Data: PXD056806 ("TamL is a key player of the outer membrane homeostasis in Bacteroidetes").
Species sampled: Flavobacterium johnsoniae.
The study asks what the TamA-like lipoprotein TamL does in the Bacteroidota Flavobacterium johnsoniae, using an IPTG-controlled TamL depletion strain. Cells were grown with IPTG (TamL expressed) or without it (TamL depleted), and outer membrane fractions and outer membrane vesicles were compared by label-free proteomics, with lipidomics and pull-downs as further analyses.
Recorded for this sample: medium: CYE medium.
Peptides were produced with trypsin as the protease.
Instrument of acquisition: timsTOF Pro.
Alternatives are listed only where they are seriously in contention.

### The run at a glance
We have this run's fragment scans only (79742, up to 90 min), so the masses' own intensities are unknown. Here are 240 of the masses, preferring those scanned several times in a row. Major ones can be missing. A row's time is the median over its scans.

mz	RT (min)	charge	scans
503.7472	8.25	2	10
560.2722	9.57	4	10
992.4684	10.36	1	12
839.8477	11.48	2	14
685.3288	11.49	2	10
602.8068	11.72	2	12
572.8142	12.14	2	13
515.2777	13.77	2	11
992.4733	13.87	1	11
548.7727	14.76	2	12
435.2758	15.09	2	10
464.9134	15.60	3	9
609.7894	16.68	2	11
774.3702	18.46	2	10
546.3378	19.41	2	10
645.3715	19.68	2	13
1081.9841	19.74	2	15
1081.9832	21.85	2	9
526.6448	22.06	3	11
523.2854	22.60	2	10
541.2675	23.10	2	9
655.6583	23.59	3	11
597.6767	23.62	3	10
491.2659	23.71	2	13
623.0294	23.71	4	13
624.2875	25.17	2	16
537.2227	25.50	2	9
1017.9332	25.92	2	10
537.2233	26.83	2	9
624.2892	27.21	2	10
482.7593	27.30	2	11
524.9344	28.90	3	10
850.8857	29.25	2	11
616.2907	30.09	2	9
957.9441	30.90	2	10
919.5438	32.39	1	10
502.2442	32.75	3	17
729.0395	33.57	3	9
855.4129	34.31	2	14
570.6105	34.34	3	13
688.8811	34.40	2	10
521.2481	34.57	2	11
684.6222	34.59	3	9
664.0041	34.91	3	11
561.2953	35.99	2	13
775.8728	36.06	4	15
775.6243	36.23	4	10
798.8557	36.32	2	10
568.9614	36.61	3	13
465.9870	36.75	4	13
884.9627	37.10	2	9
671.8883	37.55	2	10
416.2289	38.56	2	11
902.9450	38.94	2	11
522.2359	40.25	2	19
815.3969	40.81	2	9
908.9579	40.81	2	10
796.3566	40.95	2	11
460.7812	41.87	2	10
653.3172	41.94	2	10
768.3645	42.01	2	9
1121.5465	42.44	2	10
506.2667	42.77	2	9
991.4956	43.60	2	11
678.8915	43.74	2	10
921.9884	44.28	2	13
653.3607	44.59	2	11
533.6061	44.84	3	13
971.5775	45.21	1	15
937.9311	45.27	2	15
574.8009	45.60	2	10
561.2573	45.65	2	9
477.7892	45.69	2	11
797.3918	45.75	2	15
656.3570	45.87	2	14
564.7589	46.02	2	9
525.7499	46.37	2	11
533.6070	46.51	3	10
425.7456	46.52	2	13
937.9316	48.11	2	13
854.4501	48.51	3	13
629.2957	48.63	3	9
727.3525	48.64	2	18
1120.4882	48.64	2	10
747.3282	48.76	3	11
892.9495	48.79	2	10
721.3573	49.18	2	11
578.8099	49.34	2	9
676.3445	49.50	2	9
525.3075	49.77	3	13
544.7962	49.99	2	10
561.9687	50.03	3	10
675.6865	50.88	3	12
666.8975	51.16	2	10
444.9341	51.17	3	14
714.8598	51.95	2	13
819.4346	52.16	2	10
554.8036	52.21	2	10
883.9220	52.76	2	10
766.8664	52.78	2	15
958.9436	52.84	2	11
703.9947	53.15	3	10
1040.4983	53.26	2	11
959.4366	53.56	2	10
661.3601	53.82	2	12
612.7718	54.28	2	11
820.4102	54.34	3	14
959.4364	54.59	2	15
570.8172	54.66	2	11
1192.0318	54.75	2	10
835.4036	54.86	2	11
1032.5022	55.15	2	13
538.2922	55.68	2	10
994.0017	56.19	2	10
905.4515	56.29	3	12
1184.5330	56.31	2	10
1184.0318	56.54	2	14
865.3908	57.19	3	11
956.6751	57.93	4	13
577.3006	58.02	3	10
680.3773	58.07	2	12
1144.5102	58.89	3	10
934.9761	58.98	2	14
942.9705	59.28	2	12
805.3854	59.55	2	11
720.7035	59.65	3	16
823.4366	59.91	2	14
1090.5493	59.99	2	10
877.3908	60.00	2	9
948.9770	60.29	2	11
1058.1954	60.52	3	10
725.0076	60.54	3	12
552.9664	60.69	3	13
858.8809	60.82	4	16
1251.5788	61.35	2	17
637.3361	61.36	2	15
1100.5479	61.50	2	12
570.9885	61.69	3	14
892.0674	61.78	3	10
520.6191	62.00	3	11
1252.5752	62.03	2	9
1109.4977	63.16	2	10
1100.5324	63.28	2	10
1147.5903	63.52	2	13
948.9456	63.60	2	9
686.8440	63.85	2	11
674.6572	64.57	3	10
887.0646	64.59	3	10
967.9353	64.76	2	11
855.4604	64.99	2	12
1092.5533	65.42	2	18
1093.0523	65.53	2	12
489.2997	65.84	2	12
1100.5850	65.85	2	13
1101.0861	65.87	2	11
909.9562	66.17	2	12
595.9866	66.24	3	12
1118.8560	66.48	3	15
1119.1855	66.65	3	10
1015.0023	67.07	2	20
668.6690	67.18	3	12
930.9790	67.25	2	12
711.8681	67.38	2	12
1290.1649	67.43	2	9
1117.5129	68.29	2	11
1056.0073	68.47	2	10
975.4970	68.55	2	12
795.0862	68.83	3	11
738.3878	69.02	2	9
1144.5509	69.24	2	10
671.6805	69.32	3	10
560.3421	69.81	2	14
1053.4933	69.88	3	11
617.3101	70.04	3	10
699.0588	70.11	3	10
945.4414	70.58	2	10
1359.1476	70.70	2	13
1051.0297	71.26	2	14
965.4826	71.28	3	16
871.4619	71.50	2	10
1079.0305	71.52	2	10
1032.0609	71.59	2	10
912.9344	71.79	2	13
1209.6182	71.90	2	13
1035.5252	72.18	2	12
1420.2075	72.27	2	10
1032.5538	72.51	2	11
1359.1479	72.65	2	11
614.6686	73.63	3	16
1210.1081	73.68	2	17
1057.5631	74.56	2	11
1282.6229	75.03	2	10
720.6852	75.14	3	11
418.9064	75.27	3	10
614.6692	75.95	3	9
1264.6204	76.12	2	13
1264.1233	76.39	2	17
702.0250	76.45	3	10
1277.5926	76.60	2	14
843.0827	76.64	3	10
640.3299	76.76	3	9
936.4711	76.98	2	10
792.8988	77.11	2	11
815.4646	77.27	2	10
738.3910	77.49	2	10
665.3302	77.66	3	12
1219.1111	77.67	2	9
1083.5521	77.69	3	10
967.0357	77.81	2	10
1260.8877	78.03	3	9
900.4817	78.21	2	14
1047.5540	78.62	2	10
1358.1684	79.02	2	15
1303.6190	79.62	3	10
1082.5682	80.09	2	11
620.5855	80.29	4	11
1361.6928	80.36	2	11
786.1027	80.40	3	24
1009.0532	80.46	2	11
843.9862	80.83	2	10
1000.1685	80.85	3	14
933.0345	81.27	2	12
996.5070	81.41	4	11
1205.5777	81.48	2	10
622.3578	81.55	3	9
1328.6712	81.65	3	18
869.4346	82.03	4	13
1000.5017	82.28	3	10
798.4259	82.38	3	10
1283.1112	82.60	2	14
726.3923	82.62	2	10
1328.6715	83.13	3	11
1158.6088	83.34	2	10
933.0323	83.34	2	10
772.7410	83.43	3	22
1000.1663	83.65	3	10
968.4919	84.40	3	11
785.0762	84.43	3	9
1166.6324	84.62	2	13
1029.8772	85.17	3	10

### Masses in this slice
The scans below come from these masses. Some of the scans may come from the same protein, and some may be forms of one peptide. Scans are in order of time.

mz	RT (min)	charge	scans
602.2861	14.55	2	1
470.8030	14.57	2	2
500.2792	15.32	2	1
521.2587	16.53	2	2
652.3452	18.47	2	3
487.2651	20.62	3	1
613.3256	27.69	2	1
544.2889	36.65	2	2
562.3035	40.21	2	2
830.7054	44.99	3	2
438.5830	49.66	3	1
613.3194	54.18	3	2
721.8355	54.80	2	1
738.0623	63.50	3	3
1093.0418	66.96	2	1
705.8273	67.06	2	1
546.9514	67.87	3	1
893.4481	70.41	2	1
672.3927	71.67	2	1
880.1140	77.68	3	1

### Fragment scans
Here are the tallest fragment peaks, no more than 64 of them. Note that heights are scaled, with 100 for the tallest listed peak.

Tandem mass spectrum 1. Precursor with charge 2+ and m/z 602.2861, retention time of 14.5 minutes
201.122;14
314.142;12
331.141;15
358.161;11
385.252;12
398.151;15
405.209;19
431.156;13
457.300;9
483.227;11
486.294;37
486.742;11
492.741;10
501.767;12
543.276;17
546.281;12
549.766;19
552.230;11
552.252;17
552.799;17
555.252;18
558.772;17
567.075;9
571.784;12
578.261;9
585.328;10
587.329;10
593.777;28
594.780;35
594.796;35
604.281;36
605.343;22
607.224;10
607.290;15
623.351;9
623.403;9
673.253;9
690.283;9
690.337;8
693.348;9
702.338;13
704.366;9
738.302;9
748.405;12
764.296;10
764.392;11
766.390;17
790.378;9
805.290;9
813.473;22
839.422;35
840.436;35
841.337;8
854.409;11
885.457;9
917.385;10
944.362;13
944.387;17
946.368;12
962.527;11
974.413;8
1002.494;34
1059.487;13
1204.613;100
Annotation:
- 486.294: y4
- 492.741: y8-H2O 2+
- 549.766: y9-H2O 2+
- 558.772: y9 2+
- 593.777: parent-NH3 2+
- 605.343: y5-H2O
- 623.351: y5
- 839.422: y7
- 944.362: b8
- 1002.494: y8
Call: SNYTDHPEIK, very strong, 99%
Source protein: histidine kinase (Fjoh_2879, A5FFW7)

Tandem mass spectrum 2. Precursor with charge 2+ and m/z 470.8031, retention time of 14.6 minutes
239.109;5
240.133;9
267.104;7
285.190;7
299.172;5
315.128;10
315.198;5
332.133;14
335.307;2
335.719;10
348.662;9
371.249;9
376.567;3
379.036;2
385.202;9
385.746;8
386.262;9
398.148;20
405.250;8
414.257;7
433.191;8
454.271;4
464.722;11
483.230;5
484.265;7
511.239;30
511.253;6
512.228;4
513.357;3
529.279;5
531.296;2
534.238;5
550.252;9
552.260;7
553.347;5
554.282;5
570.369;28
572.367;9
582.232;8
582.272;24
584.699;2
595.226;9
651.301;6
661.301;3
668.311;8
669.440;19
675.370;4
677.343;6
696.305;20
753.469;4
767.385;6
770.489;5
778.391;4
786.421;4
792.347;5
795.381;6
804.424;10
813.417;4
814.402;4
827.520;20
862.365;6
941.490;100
Annotation:
- 385.746: y7 2+
- 405.250: y8-H2O 2+
- 414.257: y8 2+
- 513.357: y4
- 553.347: y5-NH3
- 570.369: y5
- 669.440: y6
- 753.469: y7-NH3
- 770.489: y7
- 827.520: y8
Call: IGTVGKPIR, very strong, 99%
Source protein: AMP-dependent synthetase and ligase (Fjoh_4728, A5FAN8)
Probably mixed in: HEMLANVK [z=2] - b3 398.148, b5 582.272, b7 795.381, y7 804.424

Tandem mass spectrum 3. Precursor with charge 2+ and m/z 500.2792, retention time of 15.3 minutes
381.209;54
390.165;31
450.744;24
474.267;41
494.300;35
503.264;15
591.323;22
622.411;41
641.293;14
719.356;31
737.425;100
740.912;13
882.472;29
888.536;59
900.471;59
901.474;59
Annotation:
- 381.209: y3
- 450.744: y7 2+
- 494.300: y4
- 737.425: y6
- 882.472: y7-H2O
- 900.471: y7
- 901.474: y7 M+1
Call: VYDKIYAK, very strong, 99%
Source protein: AMP-dependent synthetase and ligase (Fjoh_4728, A5FAN8)

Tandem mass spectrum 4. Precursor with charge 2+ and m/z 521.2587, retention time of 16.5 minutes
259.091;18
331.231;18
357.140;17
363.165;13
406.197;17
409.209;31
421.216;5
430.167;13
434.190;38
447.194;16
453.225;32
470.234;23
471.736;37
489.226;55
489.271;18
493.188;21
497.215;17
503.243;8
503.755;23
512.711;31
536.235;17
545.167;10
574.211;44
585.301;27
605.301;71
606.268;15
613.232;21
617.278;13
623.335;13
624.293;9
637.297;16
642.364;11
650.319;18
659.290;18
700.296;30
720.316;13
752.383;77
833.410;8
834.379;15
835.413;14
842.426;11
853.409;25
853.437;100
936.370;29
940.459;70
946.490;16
Annotation:
- 331.231: y3
- 406.197: int. EYI
- 623.335: y5
- 752.383: y6
- 835.413: y7-H2O
- 853.437: y7
- 940.459: y8
Call: TSTEEYIAK, very strong, 99%
Source protein: AMP-dependent synthetase and ligase (Fjoh_4728, A5FAN8)

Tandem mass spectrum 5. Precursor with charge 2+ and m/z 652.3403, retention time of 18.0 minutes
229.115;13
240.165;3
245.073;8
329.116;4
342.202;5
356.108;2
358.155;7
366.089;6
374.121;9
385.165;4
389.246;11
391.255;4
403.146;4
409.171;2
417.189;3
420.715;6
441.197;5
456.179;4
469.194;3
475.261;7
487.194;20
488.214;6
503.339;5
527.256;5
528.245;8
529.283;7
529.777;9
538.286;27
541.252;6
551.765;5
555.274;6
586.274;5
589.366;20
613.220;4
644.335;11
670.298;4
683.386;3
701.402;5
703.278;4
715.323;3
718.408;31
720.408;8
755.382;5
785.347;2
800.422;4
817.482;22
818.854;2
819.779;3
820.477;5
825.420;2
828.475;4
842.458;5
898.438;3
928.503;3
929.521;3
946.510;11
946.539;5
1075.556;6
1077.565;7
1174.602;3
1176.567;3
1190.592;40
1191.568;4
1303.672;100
Annotation:
- 229.115: b2
- 356.108: int. DEE-H2O
- 358.155: b3
- 374.121: int. DEE
- 389.246: y3
- 469.194: b4-H2O
- 487.194: b4
- 529.283: y9-H2O 2+
- 529.777: y9-NH3 2+
- 538.286: y9 2+
- 586.274: b5
- 589.366: y5
- 715.323: b6
- 718.408: y6
- 817.482: y7
- 928.503: y8-H2O
- 946.510: y8
- 1075.556: y9
- 1190.592: y10
- 1303.672: parent
Call: IDEEVESINKK, very strong, 99%
Source protein: AMP-dependent synthetase and ligase (Fjoh_4728, A5FAN8)

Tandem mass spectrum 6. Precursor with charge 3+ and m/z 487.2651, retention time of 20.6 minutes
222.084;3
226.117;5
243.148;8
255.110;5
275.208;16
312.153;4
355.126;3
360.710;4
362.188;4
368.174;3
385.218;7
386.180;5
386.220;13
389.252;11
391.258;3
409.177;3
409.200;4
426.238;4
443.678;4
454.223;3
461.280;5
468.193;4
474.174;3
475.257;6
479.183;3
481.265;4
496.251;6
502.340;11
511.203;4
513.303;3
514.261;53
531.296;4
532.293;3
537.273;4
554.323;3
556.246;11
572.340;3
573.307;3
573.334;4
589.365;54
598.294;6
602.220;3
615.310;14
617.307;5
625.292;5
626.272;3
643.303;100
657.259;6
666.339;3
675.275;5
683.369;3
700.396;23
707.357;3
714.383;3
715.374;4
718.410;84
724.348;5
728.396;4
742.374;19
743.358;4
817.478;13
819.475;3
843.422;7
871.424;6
Relative to scan 5, this peptide measures about 156.11 Da heavier. Shared peaks include scan 5's y3, y5, y6 and y7. Moved by the same mass: scan 5's b2 to 385.218 (b3 here), b3 to 514.261 (b4 here), b4 to 643.303 (b5 here), b5 to 742.374 (b6 here), b6 to 871.424 (b7 here).
Annotation:
- 275.208: y2
- 385.218: b3
- 389.252: y3
- 481.265: parent-H2O 3+
- 496.251: b4-H2O
- 502.340: y4
- 514.261: b4
- 572.340: y5-NH3
- 589.365: y5
- 615.310: a5
- 625.292: b5-H2O
- 626.272: b5-NH3
- 643.303: b5
- 700.396: y6-H2O
- 714.383: a6
- 718.410: y6
- 742.374: b6
- 817.478: y7
- 843.422: a7
- 871.424: b7
Call: RIDEEVESINKK, very strong, 99%
Source protein: AMP-dependent synthetase and ligase (Fjoh_4728, A5FAN8)

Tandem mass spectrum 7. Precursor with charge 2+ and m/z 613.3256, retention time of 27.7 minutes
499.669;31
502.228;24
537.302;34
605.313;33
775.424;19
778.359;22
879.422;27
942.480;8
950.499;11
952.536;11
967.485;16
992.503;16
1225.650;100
Annotation:
- 502.228: b4
- 778.359: b6
- 879.422: b7
- 950.499: y8-H2O
- 992.503: b8
- 1225.650: parent
Call: TRDELYTLSK, strong, 90%
Source protein: histidine kinase (Fjoh_2879, A5FFW7)

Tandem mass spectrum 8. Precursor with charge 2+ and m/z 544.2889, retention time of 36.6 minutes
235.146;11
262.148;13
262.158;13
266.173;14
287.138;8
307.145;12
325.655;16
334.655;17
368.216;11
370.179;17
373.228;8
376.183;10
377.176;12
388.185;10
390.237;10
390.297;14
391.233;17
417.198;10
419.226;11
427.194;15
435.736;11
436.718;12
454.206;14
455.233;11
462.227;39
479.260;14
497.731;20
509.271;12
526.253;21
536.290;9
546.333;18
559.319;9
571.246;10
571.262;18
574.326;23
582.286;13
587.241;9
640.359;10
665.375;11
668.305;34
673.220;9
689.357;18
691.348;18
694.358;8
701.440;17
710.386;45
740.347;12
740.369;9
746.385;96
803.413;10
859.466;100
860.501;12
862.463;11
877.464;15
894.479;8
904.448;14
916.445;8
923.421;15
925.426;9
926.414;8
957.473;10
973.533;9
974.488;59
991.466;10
Annotation:
- 571.262: b6
- 574.326: y5
- 689.357: y6
- 746.385: y7
- 859.466: y8
- 957.473: y9-NH3
- 974.488: y9
Call: IDIGDGQTIR, very strong, 99%
Source protein: 2-succinyl-5-enolpyruvyl-6-hydroxy-3-cyclohexene-1-carboxylate synthase (menD, A5FG67)

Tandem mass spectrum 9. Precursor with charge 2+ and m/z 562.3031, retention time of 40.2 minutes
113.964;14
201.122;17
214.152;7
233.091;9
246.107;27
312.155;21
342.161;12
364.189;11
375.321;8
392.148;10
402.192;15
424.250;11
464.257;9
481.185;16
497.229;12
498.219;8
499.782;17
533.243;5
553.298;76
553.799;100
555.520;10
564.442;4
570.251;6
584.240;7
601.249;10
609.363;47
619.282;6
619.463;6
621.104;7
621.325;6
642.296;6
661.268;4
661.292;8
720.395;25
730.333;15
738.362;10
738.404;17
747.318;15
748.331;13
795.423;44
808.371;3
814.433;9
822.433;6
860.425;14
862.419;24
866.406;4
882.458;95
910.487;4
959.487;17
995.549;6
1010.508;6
Annotation:
- 201.122: int. LS
- 214.152: a2
- 312.155: b3-NH3
- 364.189: int. YSL
- 497.229: b5-H2O
- 498.219: b5-NH3
- 553.298: parent-H2O 2+
- 553.799: parent-NH3 2+
- 609.363: y5
- 661.292: b6-NH3
- 720.395: y6-H2O
- 738.404: y6
- 795.423: y7
- 860.425: b8-H2O
- 882.458: y8
- 959.487: b9-H2O
- 995.549: y9
Call: QLSGEYSLVK, very strong, 99%
Source protein: Sugar or nucleoside kinase, ribokinase family (SAMN05444388_101810, A0A1M5HDD8)

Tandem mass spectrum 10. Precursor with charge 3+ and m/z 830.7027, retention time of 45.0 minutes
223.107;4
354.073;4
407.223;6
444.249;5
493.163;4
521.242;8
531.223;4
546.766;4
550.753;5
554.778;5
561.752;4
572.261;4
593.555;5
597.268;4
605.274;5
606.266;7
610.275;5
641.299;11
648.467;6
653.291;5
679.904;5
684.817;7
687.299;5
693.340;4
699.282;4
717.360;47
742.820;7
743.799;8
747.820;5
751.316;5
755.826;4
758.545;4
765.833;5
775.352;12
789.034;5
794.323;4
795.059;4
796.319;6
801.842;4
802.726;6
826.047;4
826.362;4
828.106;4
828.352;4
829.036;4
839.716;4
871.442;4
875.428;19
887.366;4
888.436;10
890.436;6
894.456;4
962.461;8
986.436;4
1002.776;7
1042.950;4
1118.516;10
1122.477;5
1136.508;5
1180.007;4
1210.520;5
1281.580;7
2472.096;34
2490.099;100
Annotation:
- 444.249: b4
- 521.242: y4
- 550.753: b10-H2O 2+
- 561.752: y10 2+
- 605.274: y11 2+
- 641.299: b11 2+
- 684.817: b12 2+
- 717.360: y6
- 751.316: y13 2+
- 755.826: b13-H2O 2+
- 775.352: b7
- 801.842: y14 2+
- 828.352: b15-NH3 2+
- 875.428: y8
- 887.366: b16 2+
- 888.436: b8
- 962.461: y9
- 1042.950: b19 2+
- 1118.516: b10
- 1122.477: y10
- 1136.508: y20-H2O 2+
- 1180.007: y21-H2O 2+
- 1281.580: b11
- 2490.099: parent
Call: ISKDDDTITEYSC[Carbamidomethyl]SGTPVDC[Carbamidomethyl]VK, very strong, 99%
Source protein: 5'-nucleotidase SurE (surE, A5FK02)

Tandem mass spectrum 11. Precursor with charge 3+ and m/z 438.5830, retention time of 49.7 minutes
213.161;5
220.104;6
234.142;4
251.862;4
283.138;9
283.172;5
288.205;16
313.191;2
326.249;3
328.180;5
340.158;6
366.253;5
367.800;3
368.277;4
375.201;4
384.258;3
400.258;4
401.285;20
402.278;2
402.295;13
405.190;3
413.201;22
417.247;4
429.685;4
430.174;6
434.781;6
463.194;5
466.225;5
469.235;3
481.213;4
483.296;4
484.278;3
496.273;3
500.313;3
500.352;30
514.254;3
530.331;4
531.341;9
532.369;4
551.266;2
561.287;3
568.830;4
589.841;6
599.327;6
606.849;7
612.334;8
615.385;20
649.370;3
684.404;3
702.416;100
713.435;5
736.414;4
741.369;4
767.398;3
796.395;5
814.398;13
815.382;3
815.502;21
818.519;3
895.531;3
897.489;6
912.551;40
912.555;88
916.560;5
Annotation: no ion series assigned
Call: unidentified

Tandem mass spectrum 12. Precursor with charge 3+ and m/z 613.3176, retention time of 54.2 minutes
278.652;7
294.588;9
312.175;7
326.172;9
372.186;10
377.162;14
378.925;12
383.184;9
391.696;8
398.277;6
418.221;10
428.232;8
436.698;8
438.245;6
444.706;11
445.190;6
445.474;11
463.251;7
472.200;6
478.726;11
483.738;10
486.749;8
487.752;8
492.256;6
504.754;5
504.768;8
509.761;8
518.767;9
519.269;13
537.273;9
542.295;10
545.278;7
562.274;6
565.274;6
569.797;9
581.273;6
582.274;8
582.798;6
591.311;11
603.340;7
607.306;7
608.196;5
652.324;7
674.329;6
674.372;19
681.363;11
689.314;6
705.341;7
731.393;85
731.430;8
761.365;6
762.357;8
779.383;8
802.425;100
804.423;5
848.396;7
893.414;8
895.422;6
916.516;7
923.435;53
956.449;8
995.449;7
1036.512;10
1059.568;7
Annotation:
- 377.162: y3
- 509.761: b11-H2O 2+
- 518.767: b11 2+
- 545.278: b12-H2O 2+
- 562.274: b6-H2O
- 582.798: b13 2+
- 603.340: y5
- 607.306: parent-H2O 3+
- 674.372: y6
- 731.393: y7
- 761.365: b8-H2O
- 762.357: b8-NH3
- 779.383: b8
- 802.425: y8
- 848.396: b9-H2O
- 923.435: b10
- 1036.512: b11
- 1059.568: y11
Call: GGTIHNAQSGIAGALLDDK, strong, 90%
Source protein: MORN repeat protein (Fjoh_0610, A5FMC4)

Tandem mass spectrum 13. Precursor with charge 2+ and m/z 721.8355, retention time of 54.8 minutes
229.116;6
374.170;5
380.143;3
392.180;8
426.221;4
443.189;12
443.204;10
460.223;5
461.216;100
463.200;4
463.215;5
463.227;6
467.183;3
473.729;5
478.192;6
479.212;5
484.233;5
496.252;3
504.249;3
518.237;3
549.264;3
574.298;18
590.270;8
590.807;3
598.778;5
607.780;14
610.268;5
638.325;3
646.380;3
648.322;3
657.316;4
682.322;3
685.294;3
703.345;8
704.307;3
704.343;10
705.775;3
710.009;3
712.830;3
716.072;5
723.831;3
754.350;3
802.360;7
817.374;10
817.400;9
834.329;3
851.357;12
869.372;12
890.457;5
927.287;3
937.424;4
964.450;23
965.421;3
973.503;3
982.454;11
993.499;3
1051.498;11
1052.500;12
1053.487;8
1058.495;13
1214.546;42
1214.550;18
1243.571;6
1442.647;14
Annotation:
- 229.116: b2
- 374.170: b3-H2O
- 392.180: b3
- 443.204: y4-H2O
- 461.216: y4
- 473.729: y8-H2O 2+
- 478.192: int. SFNE
- 479.212: b4
- 504.249: int. FNEI
- 574.298: y5
- 598.778: y10-H2O 2+
- 607.780: y10 2+
- 657.316: y11 2+
- 703.345: y6
- 712.830: parent-H2O 2+
- 817.400: y7
- 851.357: b7-H2O
- 869.372: b7
- 964.450: y8
- 965.421: b8-NH3
- 982.454: b8
- 1051.498: y9
- 1052.500: y9 M+1
- 1214.550: y10
Call: EVYSFNEIPGC[Carbamidomethyl]K, very strong, 99%
Source protein: AMP-dependent synthetase and ligase (Fjoh_4728, A5FAN8)

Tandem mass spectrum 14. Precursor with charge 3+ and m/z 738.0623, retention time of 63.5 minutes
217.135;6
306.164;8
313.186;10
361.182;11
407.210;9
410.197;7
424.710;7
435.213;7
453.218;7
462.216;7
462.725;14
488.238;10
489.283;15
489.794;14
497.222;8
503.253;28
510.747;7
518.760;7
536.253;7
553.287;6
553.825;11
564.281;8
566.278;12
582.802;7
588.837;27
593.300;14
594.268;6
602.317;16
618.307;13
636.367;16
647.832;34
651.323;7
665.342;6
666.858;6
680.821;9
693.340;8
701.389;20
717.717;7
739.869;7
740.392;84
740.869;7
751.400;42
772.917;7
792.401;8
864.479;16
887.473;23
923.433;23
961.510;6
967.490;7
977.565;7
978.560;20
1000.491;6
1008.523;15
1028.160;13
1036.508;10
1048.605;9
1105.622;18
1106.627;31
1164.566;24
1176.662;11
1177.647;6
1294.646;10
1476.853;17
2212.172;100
Against scan 12, the neutral mass is about 374.23 Da heavier. Shared peaks include scan 12's b10, b11, b11 2+ and b13 2+. Shifted by that mass: scan 12's y3 to 751.400 (y6 here), y5 to 977.565 (y8 here), y6 to 1048.605 (y9 here), y7 to 1105.622 (y10 here), y8 to 1176.662 (y11 here).
Annotation:
- 313.186: int. IAGA
- 424.710: b9-H2O 2+
- 453.218: b10-H2O 2+
- 462.216: b10 2+
- 489.283: y8 2+
- 518.760: b11 2+
- 582.802: b13 2+
- 588.837: y11 2+
- 618.307: b14 2+
- 636.367: y5
- 651.323: b7
- 751.400: y6
- 772.917: y15-NH3 2+
- 864.479: y7
- 923.433: b10
- 977.565: y8
- 1008.523: a11
- 1036.508: b11
- 1048.605: y9
- 1105.622: y10
- 1164.566: b13
- 1176.662: y11
- 2212.172: parent
Call: GGTIHNAQSGIAGALLDDKFVK, strong, 90%
Source protein: MORN repeat protein (Fjoh_0610, A5FMC4)

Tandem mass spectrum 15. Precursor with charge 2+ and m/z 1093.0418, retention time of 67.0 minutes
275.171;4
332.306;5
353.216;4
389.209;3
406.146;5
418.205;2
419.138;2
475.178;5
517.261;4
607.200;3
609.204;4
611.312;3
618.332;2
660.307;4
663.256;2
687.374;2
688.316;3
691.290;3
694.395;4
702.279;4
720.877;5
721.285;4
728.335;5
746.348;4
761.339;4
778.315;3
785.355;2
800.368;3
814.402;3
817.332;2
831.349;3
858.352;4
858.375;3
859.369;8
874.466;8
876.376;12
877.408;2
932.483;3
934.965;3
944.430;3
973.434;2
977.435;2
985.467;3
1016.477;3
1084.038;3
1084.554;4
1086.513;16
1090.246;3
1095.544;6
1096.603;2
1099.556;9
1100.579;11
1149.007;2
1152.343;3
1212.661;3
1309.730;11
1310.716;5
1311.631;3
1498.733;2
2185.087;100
Annotation: no ion series assigned
Call: no confident match
Several fragments fit a peptide of similar m/z: GVITDSDGMPLPGASVAVQGGQK [z=2] - y2 275.171, y7 687.374, b7 688.316, b9 876.376, b10 973.434, b11 1086.513, b14 1311.631

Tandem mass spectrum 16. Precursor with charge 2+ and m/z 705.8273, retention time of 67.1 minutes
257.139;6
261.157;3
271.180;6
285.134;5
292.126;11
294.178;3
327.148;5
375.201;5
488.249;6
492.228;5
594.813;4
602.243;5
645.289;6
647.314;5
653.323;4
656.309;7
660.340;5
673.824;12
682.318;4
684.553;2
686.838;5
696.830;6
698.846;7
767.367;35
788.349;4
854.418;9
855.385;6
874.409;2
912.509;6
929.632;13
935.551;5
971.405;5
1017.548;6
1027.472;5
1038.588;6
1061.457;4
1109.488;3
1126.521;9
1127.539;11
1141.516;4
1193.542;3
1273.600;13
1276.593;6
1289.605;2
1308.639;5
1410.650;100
Annotation:
- 257.139: a2
- 285.134: b2
- 294.178: y2
- 327.148: y5-NH3 2+
- 696.830: parent-H2O 2+
- 767.367: y6
- 855.385: b7
- 1027.472: y8
- 1109.488: y9-NH3
- 1126.521: y9
- 1273.600: y10
- 1410.650: parent
Call: HFVMEPNDFFK, very strong, 99%
Source protein: 2-succinyl-5-enolpyruvyl-6-hydroxy-3-cyclohexene-1-carboxylate synthase (menD, A5FG67)

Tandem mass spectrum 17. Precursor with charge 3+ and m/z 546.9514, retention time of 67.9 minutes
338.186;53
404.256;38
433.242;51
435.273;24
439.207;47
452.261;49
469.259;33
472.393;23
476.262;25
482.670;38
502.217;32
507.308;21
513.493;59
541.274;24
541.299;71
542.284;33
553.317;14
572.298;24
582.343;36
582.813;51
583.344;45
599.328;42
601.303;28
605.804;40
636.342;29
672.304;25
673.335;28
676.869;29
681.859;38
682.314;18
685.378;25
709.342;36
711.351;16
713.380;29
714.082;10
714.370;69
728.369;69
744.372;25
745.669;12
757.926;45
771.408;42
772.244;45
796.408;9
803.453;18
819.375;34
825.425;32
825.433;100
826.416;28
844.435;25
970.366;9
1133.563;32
Annotation:
- 452.261: y4
- 541.274: parent-NH3 3+
- 599.328: y5
- 676.869: y12-H2O 2+
- 711.351: b12 2+
- 713.380: b6
- 728.369: y6
- 796.408: b7-H2O
- 825.425: y7
Call: MHIAFLTPEFPHAK, strong, 90%
Source protein: Candidate alpha-glycosyltransferase Glycosyltransferase family 4 (Fjoh_0299, A5FN87)

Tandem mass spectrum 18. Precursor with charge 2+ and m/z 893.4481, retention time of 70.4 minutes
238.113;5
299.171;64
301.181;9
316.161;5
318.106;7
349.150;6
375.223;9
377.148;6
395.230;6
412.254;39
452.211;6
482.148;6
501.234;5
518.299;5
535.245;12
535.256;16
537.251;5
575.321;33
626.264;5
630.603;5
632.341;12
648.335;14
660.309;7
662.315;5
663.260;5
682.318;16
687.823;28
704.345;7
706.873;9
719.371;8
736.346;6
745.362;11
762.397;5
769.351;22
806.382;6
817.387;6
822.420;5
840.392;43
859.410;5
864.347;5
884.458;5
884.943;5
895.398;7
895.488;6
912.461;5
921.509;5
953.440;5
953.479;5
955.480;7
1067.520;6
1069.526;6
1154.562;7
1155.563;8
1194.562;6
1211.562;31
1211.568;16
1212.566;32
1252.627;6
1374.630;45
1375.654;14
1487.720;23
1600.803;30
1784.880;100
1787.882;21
Annotation:
- 299.171: b3
- 375.223: y3
- 395.230: b4-NH3
- 412.254: b4
- 535.256: y4
- 575.321: b5
- 632.341: b6
- 682.318: y5
- 687.823: y12 2+
- 719.371: b7
- 769.351: y6
- 840.392: y7
- 884.943: parent-NH3 2+
- 953.479: y8
- 1067.520: y9
- 1154.562: y10
- 1155.563: y10 M+1
- 1194.562: y11-NH3
- 1211.568: y11
- 1374.630: y12
- 1487.720: y13
- 1600.803: y14
Call: NAIIYGSNLASFC[Carbamidomethyl]VEK, very strong, 99%
Source protein: Sugar or nucleoside kinase, ribokinase family (SAMN05444388_101810, A0A1M5HDD8)

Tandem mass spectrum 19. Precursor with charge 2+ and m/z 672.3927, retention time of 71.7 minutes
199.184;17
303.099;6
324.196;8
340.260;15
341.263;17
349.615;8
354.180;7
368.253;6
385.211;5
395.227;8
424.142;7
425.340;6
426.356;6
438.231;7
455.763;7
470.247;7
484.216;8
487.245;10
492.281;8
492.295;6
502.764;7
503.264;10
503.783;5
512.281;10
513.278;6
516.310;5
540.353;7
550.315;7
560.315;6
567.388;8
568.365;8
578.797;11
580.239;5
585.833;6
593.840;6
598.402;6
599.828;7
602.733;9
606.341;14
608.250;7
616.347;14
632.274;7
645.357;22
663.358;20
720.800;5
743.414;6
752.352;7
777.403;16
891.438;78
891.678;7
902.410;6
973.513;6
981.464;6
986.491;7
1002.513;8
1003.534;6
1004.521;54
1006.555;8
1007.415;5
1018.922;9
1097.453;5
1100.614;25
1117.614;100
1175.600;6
Annotation:
- 199.184: a2
- 340.260: b3
- 492.295: y4
- 502.764: y10 2+
- 567.388: b5
- 606.341: y6
- 663.358: y7
- 777.403: y8
- 891.438: y9
- 1004.521: y10
- 1117.614: y11
Call: IILINNGGGGIFR, very strong, 99%
Source protein: 2-succinyl-5-enolpyruvyl-6-hydroxy-3-cyclohexene-1-carboxylate synthase (menD, A5FG67)

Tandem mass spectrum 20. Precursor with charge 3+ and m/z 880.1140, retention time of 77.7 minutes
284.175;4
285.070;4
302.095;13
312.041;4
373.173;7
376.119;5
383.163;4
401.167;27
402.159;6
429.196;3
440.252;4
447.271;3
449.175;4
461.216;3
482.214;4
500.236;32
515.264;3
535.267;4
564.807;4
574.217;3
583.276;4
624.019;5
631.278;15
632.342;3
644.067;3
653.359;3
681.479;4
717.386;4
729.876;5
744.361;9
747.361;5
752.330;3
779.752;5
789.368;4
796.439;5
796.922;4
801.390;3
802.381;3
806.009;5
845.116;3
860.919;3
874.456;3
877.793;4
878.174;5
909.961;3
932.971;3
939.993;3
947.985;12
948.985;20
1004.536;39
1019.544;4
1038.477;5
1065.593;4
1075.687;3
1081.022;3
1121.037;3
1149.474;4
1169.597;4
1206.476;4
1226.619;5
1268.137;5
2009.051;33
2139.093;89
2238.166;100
Annotation:
- 302.095: b3
- 373.173: a4
- 383.163: b4-H2O
- 401.167: b4
- 447.271: int. HPLV
- 500.236: b5
- 583.276: b11 2+
- 631.278: b6
- 744.361: b7
- 779.752: y21 3+
- 796.922: y14-H2O 2+
- 801.390: b8
- 947.985: y17 2+
- 1004.536: y18 2+
- 1226.619: y22 2+
- 2139.093: y19
- 2238.166: y20
Call: DADVVMLGNLHPLVQSSVLDQMEK, strong, 90%
Source protein: Sugar or nucleoside kinase, ribokinase family (SAMN05444388_101810, A0A1M5HDD8)

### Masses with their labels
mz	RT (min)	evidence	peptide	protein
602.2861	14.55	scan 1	SNYTDHPEIK	histidine kinase (A5FFW7)
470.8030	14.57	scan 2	IGTVGKPIR	AMP-dependent synthetase and ligase (A5FAN8)
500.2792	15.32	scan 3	VYDKIYAK	AMP-dependent synthetase and ligase (A5FAN8)
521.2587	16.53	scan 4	TSTEEYIAK	AMP-dependent synthetase and ligase (A5FAN8)
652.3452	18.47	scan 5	IDEEVESINKK	AMP-dependent synthetase and ligase (A5FAN8)
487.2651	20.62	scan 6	RIDEEVESINKK	AMP-dependent synthetase and ligase (A5FAN8)
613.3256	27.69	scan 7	TRDELYTLSK	histidine kinase (A5FFW7)
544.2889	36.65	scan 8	IDIGDGQTIR	menD
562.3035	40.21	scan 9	QLSGEYSLVK	Sugar or nucleoside kinase, ribokinase family (A0A1M5HDD8)
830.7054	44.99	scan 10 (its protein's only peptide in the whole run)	ISKDDDTITEYSC[Carbamidomethyl]SGTPVDC[Carbamidomethyl]VK	surE (rests on one peptide)
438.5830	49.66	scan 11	unknown	-
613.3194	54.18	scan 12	GGTIHNAQSGIAGALLDDK	MORN repeat protein (A5FMC4)
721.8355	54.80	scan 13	EVYSFNEIPGC[Carbamidomethyl]K	AMP-dependent synthetase and ligase (A5FAN8)
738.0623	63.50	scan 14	GGTIHNAQSGIAGALLDDKFVK	MORN repeat protein (A5FMC4)
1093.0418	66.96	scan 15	unknown	-
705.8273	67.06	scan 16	HFVMEPNDFFK	menD
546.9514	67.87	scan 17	MHIAFLTPEFPHAK	Candidate alpha-glycosyltransferase Glycosyltransferase family 4 (A5FN87)
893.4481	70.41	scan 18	NAIIYGSNLASFC[Carbamidomethyl]VEK	Sugar or nucleoside kinase, ribokinase family (A0A1M5HDD8)
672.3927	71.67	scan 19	IILINNGGGGIFR	menD
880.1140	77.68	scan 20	DADVVMLGNLHPLVQSSVLDQMEK	Sugar or nucleoside kinase, ribokinase family (A0A1M5HDD8)

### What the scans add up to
- Scans 1 and 7: 2 peptides of histidine kinase (Fjoh_2879, A5FFW7). These scans cover residues 215-224 and 413-422 of its 466 residues.
- Scans 2, 3, 4, 5, 6 and 13: 6 peptides of AMP-dependent synthetase and ligase (Fjoh_4728, A5FAN8). These scans cover residues 35-43, 134-145, 274-281, 386-394 and 531-542 of its 592 residues.
- Scans 8, 16 and 19: 3 peptides of 2-succinyl-5-enolpyruvyl-6-hydroxy-3-cyclohexene-1-carboxylate synthase (menD, A5FG67). These scans cover residues 110-119, 319-329 and 461-473 of its 554 residues.
- Scans 9, 18 and 20: 3 peptides of Sugar or nucleoside kinase, ribokinase family (SAMN05444388_101810, A0A1M5HDD8). These scans cover residues 117-140, 180-189 and 261-276 of its 307 residues.
- Scans 12 and 14: 2 peptides of MORN repeat protein (Fjoh_0610, A5FMC4). These scans cover residues 59-80 of its 262 residues.